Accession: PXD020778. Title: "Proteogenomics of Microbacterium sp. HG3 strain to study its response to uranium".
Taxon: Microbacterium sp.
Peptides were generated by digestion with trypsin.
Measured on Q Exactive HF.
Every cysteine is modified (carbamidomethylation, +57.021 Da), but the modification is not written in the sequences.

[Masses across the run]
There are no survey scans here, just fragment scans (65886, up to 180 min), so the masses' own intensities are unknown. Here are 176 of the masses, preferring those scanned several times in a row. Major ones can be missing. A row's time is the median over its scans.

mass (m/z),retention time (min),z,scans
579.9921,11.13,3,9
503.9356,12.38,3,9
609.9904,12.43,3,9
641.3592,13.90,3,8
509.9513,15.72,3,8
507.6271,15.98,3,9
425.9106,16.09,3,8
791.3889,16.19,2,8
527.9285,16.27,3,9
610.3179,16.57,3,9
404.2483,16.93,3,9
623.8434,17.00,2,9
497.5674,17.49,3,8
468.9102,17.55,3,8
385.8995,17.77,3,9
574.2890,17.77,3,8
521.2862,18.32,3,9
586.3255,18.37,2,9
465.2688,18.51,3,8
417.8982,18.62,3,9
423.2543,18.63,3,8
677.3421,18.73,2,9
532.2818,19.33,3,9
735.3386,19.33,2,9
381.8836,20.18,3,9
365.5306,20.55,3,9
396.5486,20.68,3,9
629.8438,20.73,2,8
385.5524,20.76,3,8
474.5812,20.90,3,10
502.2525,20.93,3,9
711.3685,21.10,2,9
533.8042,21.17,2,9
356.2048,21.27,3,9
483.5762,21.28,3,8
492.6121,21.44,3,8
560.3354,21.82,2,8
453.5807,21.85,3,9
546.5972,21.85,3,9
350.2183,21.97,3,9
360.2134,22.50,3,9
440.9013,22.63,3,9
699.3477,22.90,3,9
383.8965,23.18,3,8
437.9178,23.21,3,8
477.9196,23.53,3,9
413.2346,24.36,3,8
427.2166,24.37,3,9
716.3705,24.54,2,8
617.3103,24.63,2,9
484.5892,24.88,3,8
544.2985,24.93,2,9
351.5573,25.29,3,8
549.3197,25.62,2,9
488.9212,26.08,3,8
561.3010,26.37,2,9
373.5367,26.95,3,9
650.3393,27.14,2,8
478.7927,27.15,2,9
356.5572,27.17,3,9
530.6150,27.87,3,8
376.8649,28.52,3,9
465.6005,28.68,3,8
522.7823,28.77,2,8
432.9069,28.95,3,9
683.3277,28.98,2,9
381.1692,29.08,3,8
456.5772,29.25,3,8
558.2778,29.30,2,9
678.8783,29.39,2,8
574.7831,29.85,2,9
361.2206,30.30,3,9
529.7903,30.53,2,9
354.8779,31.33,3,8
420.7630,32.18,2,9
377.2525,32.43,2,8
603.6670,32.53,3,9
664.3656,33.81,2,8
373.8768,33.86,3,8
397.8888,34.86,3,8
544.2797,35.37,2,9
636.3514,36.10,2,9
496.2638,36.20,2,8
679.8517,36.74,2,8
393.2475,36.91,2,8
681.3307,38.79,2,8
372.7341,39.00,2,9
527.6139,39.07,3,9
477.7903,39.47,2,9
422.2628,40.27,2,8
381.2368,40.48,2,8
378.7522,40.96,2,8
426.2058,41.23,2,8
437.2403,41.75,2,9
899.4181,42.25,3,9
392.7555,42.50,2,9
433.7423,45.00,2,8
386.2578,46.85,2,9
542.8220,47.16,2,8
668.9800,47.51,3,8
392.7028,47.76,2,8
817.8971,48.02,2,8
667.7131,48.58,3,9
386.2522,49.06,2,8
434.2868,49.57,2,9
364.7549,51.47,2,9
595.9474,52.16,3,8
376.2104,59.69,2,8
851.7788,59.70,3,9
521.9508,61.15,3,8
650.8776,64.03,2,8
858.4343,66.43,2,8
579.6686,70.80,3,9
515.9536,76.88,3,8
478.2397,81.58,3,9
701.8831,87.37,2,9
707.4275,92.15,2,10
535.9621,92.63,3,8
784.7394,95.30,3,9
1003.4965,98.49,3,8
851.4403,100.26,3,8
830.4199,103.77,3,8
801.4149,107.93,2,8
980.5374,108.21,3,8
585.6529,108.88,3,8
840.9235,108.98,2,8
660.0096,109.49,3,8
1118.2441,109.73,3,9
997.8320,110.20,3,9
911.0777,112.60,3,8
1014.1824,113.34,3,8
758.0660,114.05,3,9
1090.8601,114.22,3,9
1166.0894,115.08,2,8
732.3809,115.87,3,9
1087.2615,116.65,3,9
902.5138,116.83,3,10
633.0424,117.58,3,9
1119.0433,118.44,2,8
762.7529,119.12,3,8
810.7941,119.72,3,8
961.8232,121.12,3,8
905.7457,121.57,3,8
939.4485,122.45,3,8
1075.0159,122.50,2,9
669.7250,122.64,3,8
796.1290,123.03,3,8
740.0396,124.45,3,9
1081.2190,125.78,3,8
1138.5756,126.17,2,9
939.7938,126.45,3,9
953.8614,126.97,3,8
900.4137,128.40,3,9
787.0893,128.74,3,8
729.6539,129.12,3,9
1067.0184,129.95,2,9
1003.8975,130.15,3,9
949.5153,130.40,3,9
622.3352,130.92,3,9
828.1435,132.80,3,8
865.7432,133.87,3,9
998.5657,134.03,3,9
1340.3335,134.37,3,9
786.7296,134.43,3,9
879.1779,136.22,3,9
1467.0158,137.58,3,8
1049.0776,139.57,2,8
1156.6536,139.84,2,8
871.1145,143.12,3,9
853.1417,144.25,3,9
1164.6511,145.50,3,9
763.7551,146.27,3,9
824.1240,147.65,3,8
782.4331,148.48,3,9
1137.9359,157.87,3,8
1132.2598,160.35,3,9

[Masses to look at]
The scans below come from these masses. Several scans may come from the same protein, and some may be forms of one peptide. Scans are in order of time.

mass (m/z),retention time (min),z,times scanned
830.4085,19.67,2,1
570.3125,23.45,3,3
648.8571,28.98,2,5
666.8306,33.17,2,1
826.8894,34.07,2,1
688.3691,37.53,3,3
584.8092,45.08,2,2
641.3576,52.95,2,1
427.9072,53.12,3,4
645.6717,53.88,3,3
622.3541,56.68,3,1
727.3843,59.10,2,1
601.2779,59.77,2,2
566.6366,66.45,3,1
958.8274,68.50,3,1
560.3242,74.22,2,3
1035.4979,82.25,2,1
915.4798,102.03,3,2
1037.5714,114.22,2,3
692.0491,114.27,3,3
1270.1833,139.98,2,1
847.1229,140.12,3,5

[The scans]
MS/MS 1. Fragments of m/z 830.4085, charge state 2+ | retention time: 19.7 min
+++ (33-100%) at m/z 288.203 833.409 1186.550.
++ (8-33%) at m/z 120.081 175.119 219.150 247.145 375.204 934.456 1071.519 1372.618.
Proposed sequence: FVQVDHTGSTNADLR (99%)
Marked peaks:
  175.12 y1 +R
  288.20 y2 +L
  833.41 y8
  934.46 y9 +T
  1071.52 y10 +H
  247.15 b2 +FV
  375.20 b3 +Q
  1186.55 b11
  1372.62 b13 +AD
  219.15 a2
  120.08 Imm-F

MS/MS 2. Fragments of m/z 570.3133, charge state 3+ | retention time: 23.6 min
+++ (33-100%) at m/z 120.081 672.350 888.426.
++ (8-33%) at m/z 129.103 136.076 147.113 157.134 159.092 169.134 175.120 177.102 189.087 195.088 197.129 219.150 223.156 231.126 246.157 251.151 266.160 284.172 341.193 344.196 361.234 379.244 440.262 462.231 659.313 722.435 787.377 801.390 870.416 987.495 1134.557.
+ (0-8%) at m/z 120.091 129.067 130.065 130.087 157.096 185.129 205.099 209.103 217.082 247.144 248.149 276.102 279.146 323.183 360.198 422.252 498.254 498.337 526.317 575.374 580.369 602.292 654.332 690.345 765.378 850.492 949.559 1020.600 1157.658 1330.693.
Proposed sequence: KHIPVFVSETMVGHK (99%)
Source protein: 30S ribosomal protein S19 (rpsS, A0ACD4B4A0, Microbacterium maritypicum)
Marked peaks:
  147.11 y1 +K
  284.17 y2 +H
  341.19 y3 +G
  440.26 y4 +V
  672.35 y6 +TM
  801.39 y7 +E
  888.43 y8 +S
  987.50 y9 +V
  1134.56 y10 +F
  1330.69 y12 +PV
  266.16 b2 +KH
  379.24 b3 +I
  575.37 b5 +PV
  722.44 b6 +F
  129.10 y1-H2O
  130.09 y1-NH3
  323.18 y3-H2O
  422.25 y4-H2O
  654.33 y6-H2O
  870.42 y8-H2O
  248.15 b2-H2O
  361.23 b3-H2O
  157.10 int(VG)
  169.13 int(PV-CO)
  189.09 int(SE-CO)
  195.09 int(GH)
  197.13 int(PV)
  217.08 int(SE)
  219.15 int(VF-CO)
  223.16 int(HI-CO)
  247.14 int(VF)
  251.15 int(HI)
  344.20 int(PVF)
  120.08 Imm-F

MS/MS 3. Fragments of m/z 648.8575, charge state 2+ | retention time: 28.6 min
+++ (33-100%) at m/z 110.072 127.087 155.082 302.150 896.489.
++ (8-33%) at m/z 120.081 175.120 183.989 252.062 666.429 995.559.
Proposed sequence: GPFVDDHLLRK (90%)
Source protein: 30S ribosomal protein S19 (rpsS, A0ACD4B4A0, Microbacterium maritypicum)
Marked peaks:
  666.43 y5
  896.49 y7 +DD
  995.56 y8 +V
  155.08 b2 +GP
  302.15 b3 +F
  127.09 a2
  110.07 Imm-H
  120.08 Imm-F

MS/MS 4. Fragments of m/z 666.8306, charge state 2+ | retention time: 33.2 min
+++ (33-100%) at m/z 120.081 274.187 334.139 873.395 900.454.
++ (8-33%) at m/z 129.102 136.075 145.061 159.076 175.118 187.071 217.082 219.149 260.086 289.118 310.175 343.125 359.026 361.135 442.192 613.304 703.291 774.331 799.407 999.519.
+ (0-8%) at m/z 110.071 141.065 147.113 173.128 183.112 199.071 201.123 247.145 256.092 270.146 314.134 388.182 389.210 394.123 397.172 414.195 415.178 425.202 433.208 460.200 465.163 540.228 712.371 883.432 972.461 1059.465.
Proposed sequence: DAFVTSVSHDVR (99%)
Source protein: Hydrolase (NS220_18710, A0A147EMF3, Microbacterium testaceum)
Marked peaks:
  175.12 y1 +R
  274.19 y2 +V
  389.21 y3 +D
  613.30 y5 +SH
  712.37 y6 +V
  799.41 y7 +S
  900.45 y8 +T
  999.52 y9 +V
  187.07 b2 +DA
  334.14 b3 +F
  433.21 b4 +V
  1059.47 b10
  883.43 y8-NH3
  159.08 a2
  173.13 int(VT-CO)
  183.11 int(VT-H2O)
  201.12 int(VT)
  219.15 int(FV-CO)
  247.15 int(FV)
  110.07 Imm-H
  120.08 Imm-F

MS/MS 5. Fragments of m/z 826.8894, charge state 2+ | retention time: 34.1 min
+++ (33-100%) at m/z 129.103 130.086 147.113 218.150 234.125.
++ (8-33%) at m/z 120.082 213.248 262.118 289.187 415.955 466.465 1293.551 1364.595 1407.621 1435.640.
Proposed sequence: NFSAEEREAMQAAAK (90%)
Source protein: DUF1801 domain-containing protein (NMQ05_00085, A0ACD4B5N1, Microbacterium maritypicum)
Marked peaks:
  147.11 y1 +K
  218.15 y2 +A
  289.19 y3 +A
  262.12 b2 +NF
  1293.55 b11
  1364.60 b12 +A
  1435.64 b13 +A
  129.10 y1-H2O
  130.09 y1-NH3
  234.13 a2
  120.08 Imm-F

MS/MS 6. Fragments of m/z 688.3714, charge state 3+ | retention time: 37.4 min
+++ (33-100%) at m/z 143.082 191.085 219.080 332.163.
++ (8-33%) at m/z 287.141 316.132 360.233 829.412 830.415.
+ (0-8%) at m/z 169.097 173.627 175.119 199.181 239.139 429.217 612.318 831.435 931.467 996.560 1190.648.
Proposed sequence: SMIIPAM[+15.9949]LGHTIAVHDGRK (90%)
Source protein: 30S ribosomal protein S19 (rpsS, A0ACD4B4A0, Microbacterium maritypicum)
Marked peaks:
  360.23 y3 +GRK
  612.32 y5 +HD
  996.56 y9
  1190.65 y11 +GH
  219.08 b2 +SM
  332.16 b3 +I
  191.09 a2
  169.10 int(PA)
  316.13 int(PAM[+15.9949])
  429.22 int(IPAM[+15.9949])

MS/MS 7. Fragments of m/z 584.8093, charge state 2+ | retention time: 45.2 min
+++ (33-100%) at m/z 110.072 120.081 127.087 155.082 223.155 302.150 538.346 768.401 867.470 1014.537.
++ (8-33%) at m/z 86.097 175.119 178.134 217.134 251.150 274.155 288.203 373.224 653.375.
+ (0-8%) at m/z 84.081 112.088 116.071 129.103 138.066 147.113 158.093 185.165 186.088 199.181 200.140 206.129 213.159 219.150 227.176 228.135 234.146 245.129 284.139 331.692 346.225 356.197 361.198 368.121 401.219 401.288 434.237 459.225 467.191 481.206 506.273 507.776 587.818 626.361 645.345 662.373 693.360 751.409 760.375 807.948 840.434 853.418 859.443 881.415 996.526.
Compared with scan 3, the neutral mass is about 128.10 Da lighter. Shared peaks include scan 3's b2 and b3. Moved by the same mass: that scan's y5 to 538.35 (y4 here), y7 to 768.40 (y6 here), y8 to 867.47 (y7 here).
Proposed sequence: GPFVDDHLLR (99%)
Source protein: 30S ribosomal protein S19 (rpsS, A0ACD4B4A0, Microbacterium maritypicum)
Marked peaks:
  175.12 y1 +R
  288.20 y2 +L
  401.29 y3 +L
  538.35 y4 +H
  653.38 y5 +D
  768.40 y6 +D
  867.47 y7 +V
  434.24 y7++
  1014.54 y8 +F
  507.78 y8++
  155.08 b2 +GP
  302.15 b3 +F
  401.22 b4 +V
  881.42 b8
  158.09 y1-NH3
  996.53 y8-H2O
  284.14 b3-H2O
  127.09 a2
  274.16 a3
  373.22 a4
  853.42 a8
  199.18 int(LL-CO)
  217.13 int(PF-CO)
  223.16 int(HL-CO)
  227.18 int(LL)
  245.13 int(PF)
  251.15 int(HL)
  368.12 int(DDH)
  459.23 int(PFVD)
  467.19 int(VDDH)
  481.21 int(DDHL)
  86.10 Imm-L/I
  110.07 Imm-H
  112.09 Imm-R-NH3
  120.08 Imm-F

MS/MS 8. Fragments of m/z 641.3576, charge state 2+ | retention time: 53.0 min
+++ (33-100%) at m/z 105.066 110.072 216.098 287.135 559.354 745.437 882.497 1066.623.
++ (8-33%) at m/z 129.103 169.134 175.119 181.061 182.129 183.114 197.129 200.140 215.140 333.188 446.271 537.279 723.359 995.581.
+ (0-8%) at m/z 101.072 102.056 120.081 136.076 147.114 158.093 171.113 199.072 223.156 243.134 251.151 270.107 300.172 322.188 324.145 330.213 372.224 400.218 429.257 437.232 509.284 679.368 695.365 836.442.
Proposed sequence: SQALHWLIGTR (99%)
Marked peaks:
  175.12 y1 +R
  333.19 y3 +GT
  446.27 y4 +I
  559.35 y5 +L
  745.44 y6 +W
  882.50 y7 +H
  995.58 y8 +L
  1066.62 y9 +A
  216.10 b2 +SQ
  287.14 b3 +A
  400.22 b4 +L
  537.28 b5 +H
  723.36 b6 +W
  836.44 b7 +L
  158.09 y1-NH3
  199.07 b2-NH3
  270.11 b3-NH3
  372.22 a4
  509.28 a5
  695.37 a6
  171.11 int(IG)
  223.16 int(LH-CO)
  251.15 int(LH)
  300.17 int(WL)
  322.19 int(ALH)
  324.15 int(HW)
  437.23 int(LHW)
  101.07 Imm-Q
  110.07 Imm-H

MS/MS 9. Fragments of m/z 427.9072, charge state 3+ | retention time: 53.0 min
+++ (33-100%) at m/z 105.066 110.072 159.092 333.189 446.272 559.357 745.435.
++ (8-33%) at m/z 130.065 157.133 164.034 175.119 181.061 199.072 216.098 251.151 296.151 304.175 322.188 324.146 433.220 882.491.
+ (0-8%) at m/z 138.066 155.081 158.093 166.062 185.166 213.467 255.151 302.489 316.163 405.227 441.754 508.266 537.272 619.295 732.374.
Same neutral mass as scan 8, in a different charge state and at about the same time. Shared peaks include that scan's b2, y1, y3, y4, y5, y6 and y7.
Proposed sequence: SQALHWLIGTR (99%)
Marked peaks:
  175.12 y1 +R
  333.19 y3 +GT
  446.27 y4 +I
  559.36 y5 +L
  745.44 y6 +W
  882.49 y7 +H
  441.75 y7++
  216.10 b2 +SQ
  158.09 y1-NH3
  316.16 y3-NH3
  199.07 b2-NH3
  251.15 int(LH)
  296.15 int(HW-CO)
  322.19 int(ALH)
  324.15 int(HW)
  508.27 int(ALHW)
  110.07 Imm-H
  159.09 Imm-W

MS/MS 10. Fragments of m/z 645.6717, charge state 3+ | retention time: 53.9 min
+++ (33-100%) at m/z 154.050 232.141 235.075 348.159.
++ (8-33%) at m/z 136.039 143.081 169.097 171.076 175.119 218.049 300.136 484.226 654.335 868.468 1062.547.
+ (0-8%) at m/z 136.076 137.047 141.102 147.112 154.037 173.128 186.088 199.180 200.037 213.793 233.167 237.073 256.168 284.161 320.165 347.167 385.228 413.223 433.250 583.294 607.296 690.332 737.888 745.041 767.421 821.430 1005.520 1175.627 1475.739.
Compared with scan 6, this peptide measures about 128.10 Da lighter. Moved by the same mass: scan 6's y3 to 232.14 (y2 here), y5 to 484.23 (y4 here), y9 to 868.47 (y8 here), y11 to 1062.55 (y10 here).
Proposed sequence: SM[+15.9949]IIPAMLGHTIAVHDGR (99%)
Source protein: 30S ribosomal protein S19 (rpsS, A0ACD4B4A0, Microbacterium maritypicum)
Marked peaks:
  175.12 y1 +R
  232.14 y2 +G
  347.17 y3 +D
  484.23 y4 +H
  583.29 y5 +V
  654.34 y6 +A
  767.42 y7 +I
  868.47 y8 +T
  1005.52 y9 +H
  1062.55 y10 +G
  1175.63 y11 +L
  737.89 y14++ +PAM
  235.08 b2 +SM[+15.9949]
  348.16 b3 +I
  171.08 b2-CH4SO
  284.16 b3-CH4SO
  320.17 a3
  141.10 int(PA-CO)
  169.10 int(PA)
  300.14 int(PAM)
  413.22 int(IPAM)

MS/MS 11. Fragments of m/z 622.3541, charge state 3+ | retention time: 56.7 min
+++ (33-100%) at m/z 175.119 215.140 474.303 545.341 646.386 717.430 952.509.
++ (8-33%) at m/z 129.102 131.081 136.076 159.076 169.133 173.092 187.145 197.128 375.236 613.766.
Proposed sequence: ITITSHLDAPVATAVTVR (90%)
Marked peaks:
  175.12 y1 +R
  375.24 y3 +TV
  474.30 y4 +V
  545.34 y5 +A
  646.39 y6 +T
  717.43 y7 +A
  215.14 b2 +IT
  952.51 b9
  197.13 b2-H2O
  187.15 a2
  173.09 int(AT)

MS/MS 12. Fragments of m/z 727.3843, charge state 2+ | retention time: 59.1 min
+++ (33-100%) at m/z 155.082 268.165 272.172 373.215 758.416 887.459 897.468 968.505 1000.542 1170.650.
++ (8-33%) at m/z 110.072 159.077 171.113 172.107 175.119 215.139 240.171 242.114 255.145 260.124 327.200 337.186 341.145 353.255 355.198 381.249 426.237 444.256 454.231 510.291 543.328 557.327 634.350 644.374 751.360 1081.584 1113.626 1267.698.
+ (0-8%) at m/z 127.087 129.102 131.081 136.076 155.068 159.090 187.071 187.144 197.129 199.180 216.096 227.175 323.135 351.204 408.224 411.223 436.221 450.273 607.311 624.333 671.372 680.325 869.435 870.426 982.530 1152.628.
Proposed sequence: DAPGLLENTVATPR (99%)
Marked peaks:
  175.12 y1 +R
  272.17 y2 +P
  444.26 y4 +AT
  543.33 y5 +V
  644.37 y6 +T
  758.42 y7 +N
  887.46 y8 +E
  1000.54 y9 +L
  1113.63 y10 +L
  1170.65 y11 +G
  1267.70 y12 +P
  634.35 y12++
  187.07 b2 +DA
  341.15 b4 +PG
  454.23 b5 +L
  255.15 y2-NH3
  870.43 y8-NH3
  982.53 y9-H2O
  1152.63 y11-H2O
  323.14 b4-H2O
  436.22 b5-H2O
  159.08 a2
  426.24 a5
  127.09 int(PG-CO)
  155.08 int(PG)
  171.11 int(GL)
  199.18 int(LL-CO)
  216.10 int(NT)
  227.18 int(LL)
  268.17 int(PGL)
  381.25 int(PGLL)
  510.29 int(PGLLE)
  624.33 int(PGLLEN)
Probably co-isolated: SATLIAPENPLEAK/2 at m/z 727.40, with b3 260.12, b6 557.33, y6 671.37, b9 897.47, y9 968.51, y10 1081.58

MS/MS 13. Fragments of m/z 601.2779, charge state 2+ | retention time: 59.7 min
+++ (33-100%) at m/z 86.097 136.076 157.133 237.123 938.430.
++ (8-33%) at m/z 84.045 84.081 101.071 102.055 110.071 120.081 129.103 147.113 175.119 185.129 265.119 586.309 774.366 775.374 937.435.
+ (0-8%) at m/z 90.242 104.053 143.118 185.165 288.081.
Proposed sequence: TYYGMPAWGR (90%)
Source protein: DUF1801 domain-containing protein (NMQ05_00085, A0ACD4B5N1, Microbacterium maritypicum)
Marked peaks:
  175.12 y1 +R
  586.31 y5
  774.37 y7 +GM
  937.44 y8 +Y
  265.12 b2 +TY
  237.12 a2
  104.05 Imm-M
  136.08 Imm-Y

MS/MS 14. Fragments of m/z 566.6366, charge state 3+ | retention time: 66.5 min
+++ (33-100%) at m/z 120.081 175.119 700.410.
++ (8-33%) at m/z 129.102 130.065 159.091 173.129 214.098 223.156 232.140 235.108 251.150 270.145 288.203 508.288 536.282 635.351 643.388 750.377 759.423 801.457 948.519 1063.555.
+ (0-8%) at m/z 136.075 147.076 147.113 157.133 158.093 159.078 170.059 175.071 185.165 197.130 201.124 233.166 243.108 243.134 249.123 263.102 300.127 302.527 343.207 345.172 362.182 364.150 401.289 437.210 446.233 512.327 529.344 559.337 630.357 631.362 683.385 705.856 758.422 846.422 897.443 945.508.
Proposed sequence: HIEGVVDFTGNQLLR (99%)
Marked peaks:
  175.12 y1 +R
  288.20 y2 +L
  401.29 y3 +L
  529.34 y4 +Q
  643.39 y5 +N
  700.41 y6 +G
  801.46 y7 +T
  948.52 y8 +F
  1063.56 y9 +D
  251.15 b2 +HI
  437.21 b4 +EG
  536.28 b5 +V
  635.35 b6 +V
  750.38 b7 +D
  897.44 b8 +F
  705.86 b13++
  158.09 y1-NH3
  683.39 y6-NH3
  362.18 b3-H2O
  223.16 a2
  508.29 a5
  235.11 int(DF-CO)
  243.11 int(NQ)
  243.13 int(IE)
  249.12 int(FT)
  263.10 int(DF)
  364.15 int(DFT)
  120.08 Imm-F

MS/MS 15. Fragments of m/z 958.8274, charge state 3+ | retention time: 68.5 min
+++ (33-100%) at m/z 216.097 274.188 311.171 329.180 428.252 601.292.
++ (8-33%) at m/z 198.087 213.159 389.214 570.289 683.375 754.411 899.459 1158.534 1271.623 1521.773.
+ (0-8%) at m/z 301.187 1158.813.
Proposed sequence: NTIVIMTSNIGAHHLLGSDGGAIPDDVR at M+1 (90%)
Marked peaks:
  274.19 y2 +VR
  389.21 y3 +D
  601.29 y5 +PD
  899.46 y9
  1158.53 y12 +GSD
  1271.62 y13 +L
  1521.77 y15 +HL
  216.10 b2 +NT
  329.18 b3 +I
  428.25 b4 +V
  198.09 b2-H2O
  311.17 b3-H2O
  301.19 a3
  213.16 int(IV)

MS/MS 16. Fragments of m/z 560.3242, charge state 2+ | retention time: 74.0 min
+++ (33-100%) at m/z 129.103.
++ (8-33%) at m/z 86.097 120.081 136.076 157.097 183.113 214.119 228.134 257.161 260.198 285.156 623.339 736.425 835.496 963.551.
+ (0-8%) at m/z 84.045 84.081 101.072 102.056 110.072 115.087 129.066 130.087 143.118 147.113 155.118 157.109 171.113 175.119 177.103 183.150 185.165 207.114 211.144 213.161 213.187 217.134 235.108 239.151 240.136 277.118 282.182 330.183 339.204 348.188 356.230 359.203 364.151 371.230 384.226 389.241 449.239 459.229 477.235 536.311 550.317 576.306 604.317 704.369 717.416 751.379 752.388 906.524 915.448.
Proposed sequence: GVGAVLSFELK (99%)
Source protein: Bifunctional o-acetylhomoserine/o-acetylserine sulfhydrylase (PWF71_10400, A0AAJ5SJU6, Microbacterium maritypicum)
Marked peaks:
  147.11 y1 +K
  260.20 y2 +L
  389.24 y3 +E
  536.31 y4 +F
  623.34 y5 +S
  736.43 y6 +L
  835.50 y7 +V
  906.52 y8 +A
  963.55 y9 +G
  157.10 b2 +GV
  214.12 b3 +G
  285.16 b4 +A
  384.23 b5 +V
  130.09 y1-NH3
  371.23 y3-H2O
  129.10 a2
  257.16 a4
  356.23 a5
  101.07 int(GA-CO)
  129.07 int(GA)
  143.12 int(AV-CO)
  171.11 int(AV)
  185.17 int(VL-CO)
  207.11 int(SF-CO)
  213.16 int(VL)
  228.13 int(VGA)
  235.11 int(SF)
  277.12 int(FE)
  364.15 int(SFE)
  477.24 int(LSFE)
  84.05 Imm-E-H2O
  84.08 Imm-K-NH3
  86.10 Imm-L/I
  102.06 Imm-E
  120.08 Imm-F

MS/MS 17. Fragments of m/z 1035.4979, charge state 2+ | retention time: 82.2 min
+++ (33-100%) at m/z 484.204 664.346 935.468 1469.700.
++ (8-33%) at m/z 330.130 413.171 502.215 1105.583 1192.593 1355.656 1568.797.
Proposed sequence: DDVATVNYSGLPSSPWYAK (90%)
Source protein: Bifunctional o-acetylhomoserine/o-acetylserine sulfhydrylase (PWF71_10400, A0AAJ5SJU6, Microbacterium maritypicum)
Marked peaks:
  664.35 y5
  935.47 y8 +PSS
  1105.58 y10 +GL
  1192.59 y11 +S
  1355.66 y12 +Y
  1469.70 y13 +N
  1568.80 y14 +V
  330.13 b3 +DDV
  502.22 b5 +AT
  484.20 b5-H2O

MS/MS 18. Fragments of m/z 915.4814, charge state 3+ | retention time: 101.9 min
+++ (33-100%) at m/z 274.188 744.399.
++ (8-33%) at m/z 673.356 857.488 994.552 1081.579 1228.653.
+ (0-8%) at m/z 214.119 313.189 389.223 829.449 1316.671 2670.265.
Proposed sequence: GGVEAGREFVNSLSLFSHLANIGDVR (90%)
Source protein: Bifunctional o-acetylhomoserine/o-acetylserine sulfhydrylase (PWF71_10400, A0AAJ5SJU6, Microbacterium maritypicum)
Marked peaks:
  274.19 y2 +VR
  673.36 y6
  744.40 y7 +A
  857.49 y8 +L
  994.55 y9 +H
  1081.58 y10 +S
  1228.65 y11 +F
  214.12 b3 +GGV
  1316.67 b13

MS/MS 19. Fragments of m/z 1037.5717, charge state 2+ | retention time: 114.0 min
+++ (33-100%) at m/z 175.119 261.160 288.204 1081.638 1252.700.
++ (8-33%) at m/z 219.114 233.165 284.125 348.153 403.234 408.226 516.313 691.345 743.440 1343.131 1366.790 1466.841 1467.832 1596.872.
Proposed sequence: LFFAETIGNPQINILDIR (99%)
Source protein: Bifunctional o-acetylhomoserine/o-acetylserine sulfhydrylase (PWF71_10400, A0AAJ5SJU6, Microbacterium maritypicum)
Marked peaks:
  175.12 y1 +R
  288.20 y2 +I
  403.23 y3 +D
  516.31 y4 +L
  743.44 y6 +NI
  1081.64 y9 +PQI
  1252.70 y11 +GN
  1466.84 y13 +TI
  261.16 b2 +LF
  408.23 b3 +F
  691.35 b6-H2O
  233.17 a2
  219.11 int(FA)

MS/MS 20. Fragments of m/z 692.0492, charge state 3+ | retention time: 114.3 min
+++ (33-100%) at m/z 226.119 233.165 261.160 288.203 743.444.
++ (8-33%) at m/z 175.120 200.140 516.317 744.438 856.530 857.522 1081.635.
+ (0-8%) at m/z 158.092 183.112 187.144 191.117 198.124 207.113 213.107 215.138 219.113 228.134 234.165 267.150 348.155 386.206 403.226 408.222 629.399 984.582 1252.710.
Same neutral mass as scan 19, in a different charge state and at about the same time. Recurring here: scan 19's b3, y1, y2, y3, y4, y6, y9 and y11.
Proposed sequence: LFFAETIGNPQINILDIR (99%)
Source protein: Bifunctional o-acetylhomoserine/o-acetylserine sulfhydrylase (PWF71_10400, A0AAJ5SJU6, Microbacterium maritypicum)
Marked peaks:
  175.12 y1 +R
  288.20 y2 +I
  403.23 y3 +D
  516.32 y4 +L
  629.40 y5 +I
  743.44 y6 +N
  856.53 y7 +I
  984.58 y8 +Q
  1081.64 y9 +P
  1252.71 y11 +GN
  261.16 b2 +LF
  408.22 b3 +F
  158.09 y1-NH3
  386.21 y3-NH3
  233.17 a2
  187.14 int(TI-CO)
  191.12 int(FA-CO)
  198.12 int(PQ-CO)
  200.14 int(IN-CO)
  215.14 int(TI)
  219.11 int(FA)
  226.12 int(PQ)
  228.13 int(IN)
  348.16 int(FAE)

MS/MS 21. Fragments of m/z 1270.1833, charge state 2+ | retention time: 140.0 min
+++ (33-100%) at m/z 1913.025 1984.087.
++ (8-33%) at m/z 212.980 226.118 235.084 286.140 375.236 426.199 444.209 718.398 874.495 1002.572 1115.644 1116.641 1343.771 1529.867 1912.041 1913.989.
Proposed sequence: DLGSAIAPQSAWNLIQGVETLSLR (90%)
Source protein: Bifunctional o-acetylhomoserine/o-acetylserine sulfhydrylase (PWF71_10400, A0AAJ5SJU6, Microbacterium maritypicum)
Marked peaks:
  375.24 y3 +SLR
  718.40 y6 +ETL
  874.50 y8 +GV
  1002.57 y9 +Q
  1115.64 y10 +I
  1912.04 y17
  286.14 b3 +DLG
  444.21 b5 +SA
  426.20 b5-H2O
  1116.64 y10 M+1

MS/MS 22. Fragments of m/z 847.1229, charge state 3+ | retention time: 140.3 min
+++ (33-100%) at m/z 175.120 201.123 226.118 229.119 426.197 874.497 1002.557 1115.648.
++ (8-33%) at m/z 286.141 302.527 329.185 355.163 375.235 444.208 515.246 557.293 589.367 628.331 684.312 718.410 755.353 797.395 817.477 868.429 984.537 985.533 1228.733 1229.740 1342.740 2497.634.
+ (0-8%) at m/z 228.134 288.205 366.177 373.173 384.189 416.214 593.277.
The same neutral mass as scan 21, in a different charge state and at about the same time. The peaks in common include that scan's b3, b5, y3, y6, y8, y9 and y10.
Proposed sequence: DLGSAIAPQSAWNLIQGVETLSLR (99%)
Source protein: Bifunctional o-acetylhomoserine/o-acetylserine sulfhydrylase (PWF71_10400, A0AAJ5SJU6, Microbacterium maritypicum)
Marked peaks:
  175.12 y1 +R
  288.21 y2 +L
  375.24 y3 +S
  589.37 y5 +TL
  718.41 y6 +E
  817.48 y7 +V
  874.50 y8 +G
  1002.56 y9 +Q
  1115.65 y10 +I
  1228.73 y11 +L
  229.12 b2 +DL
  286.14 b3 +G
  373.17 b4 +S
  444.21 b5 +A
  557.29 b6 +I
  628.33 b7 +A
  984.54 y9-H2O
  985.53 y9-NH3
  355.16 b4-H2O
  426.20 b5-H2O
  201.12 a2
  416.21 a5
  226.12 int(PQ)
  228.13 int(NL)
  329.19 int(LGSA)
  384.19 int(APQS)
  684.31 int(PQSAWN)
  1229.74 y11 M+1

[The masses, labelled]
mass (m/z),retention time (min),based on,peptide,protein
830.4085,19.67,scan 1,FVQVDHTGSTNADLR,-
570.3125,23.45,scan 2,KHIPVFVSETMVGHK,rpsS
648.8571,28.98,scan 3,GPFVDDHLLRK,rpsS
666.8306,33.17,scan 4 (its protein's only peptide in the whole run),DAFVTSVSHDVR,Hydrolase (A0A147EMF3) (rests on one peptide)
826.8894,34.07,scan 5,NFSAEEREAMQAAAK,DUF1801 domain-containing protein (A0ACD4B5N1)
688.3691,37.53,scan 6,SMIIPAM[+15.9949]LGHTIAVHDGRK,rpsS
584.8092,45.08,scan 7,GPFVDDHLLR,rpsS
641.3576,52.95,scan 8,SQALHWLIGTR,-
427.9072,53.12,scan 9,SQALHWLIGTR,-
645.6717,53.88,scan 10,SM[+15.9949]IIPAMLGHTIAVHDGR,rpsS
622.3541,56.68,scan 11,ITITSHLDAPVATAVTVR,-
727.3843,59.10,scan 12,DAPGLLENTVATPR,-
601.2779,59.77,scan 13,TYYGMPAWGR,DUF1801 domain-containing protein (A0ACD4B5N1)
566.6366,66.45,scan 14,HIEGVVDFTGNQLLR,-
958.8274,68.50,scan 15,NTIVIMTSNIGAHHLLGSDGGAIPDDVR at M+1,-
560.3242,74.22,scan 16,GVGAVLSFELK,Bifunctional o-acetylhomoserine/o-acetylserine sulfhydrylase (A0AAJ5SJU6)
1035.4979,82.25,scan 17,DDVATVNYSGLPSSPWYAK,Bifunctional o-acetylhomoserine/o-acetylserine sulfhydrylase (A0AAJ5SJU6)
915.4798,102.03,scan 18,GGVEAGREFVNSLSLFSHLANIGDVR,Bifunctional o-acetylhomoserine/o-acetylserine sulfhydrylase (A0AAJ5SJU6)
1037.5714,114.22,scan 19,LFFAETIGNPQINILDIR,Bifunctional o-acetylhomoserine/o-acetylserine sulfhydrylase (A0AAJ5SJU6)
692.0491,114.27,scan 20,LFFAETIGNPQINILDIR,Bifunctional o-acetylhomoserine/o-acetylserine sulfhydrylase (A0AAJ5SJU6)
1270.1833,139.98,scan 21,DLGSAIAPQSAWNLIQGVETLSLR,Bifunctional o-acetylhomoserine/o-acetylserine sulfhydrylase (A0AAJ5SJU6)
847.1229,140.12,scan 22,DLGSAIAPQSAWNLIQGVETLSLR,Bifunctional o-acetylhomoserine/o-acetylserine sulfhydrylase (A0AAJ5SJU6)

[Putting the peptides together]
- Scans 2, 3, 6, 7 and 10: 5 peptides of 30S ribosomal protein S19 (rpsS, A0ACD4B4A0, Microbacterium maritypicum). These scans cover residues 8-18 and 38-70 of its 93 residues.
- Scans 5 and 13: 2 peptides of DUF1801 domain-containing protein (NMQ05_00085, A0ACD4B5N1, Microbacterium maritypicum). These scans cover residues 7-21 and 78-87 of its 148 residues.
- Scans 16, 17, 18, 19, 20, 21 and 22: 5 peptides of Bifunctional o-acetylhomoserine/o-acetylserine sulfhydrylase (PWF71_10400, A0AAJ5SJU6, Microbacterium maritypicum). These scans cover residues 153-170, 275-298, 317-335 and 343-379 of its 440 residues.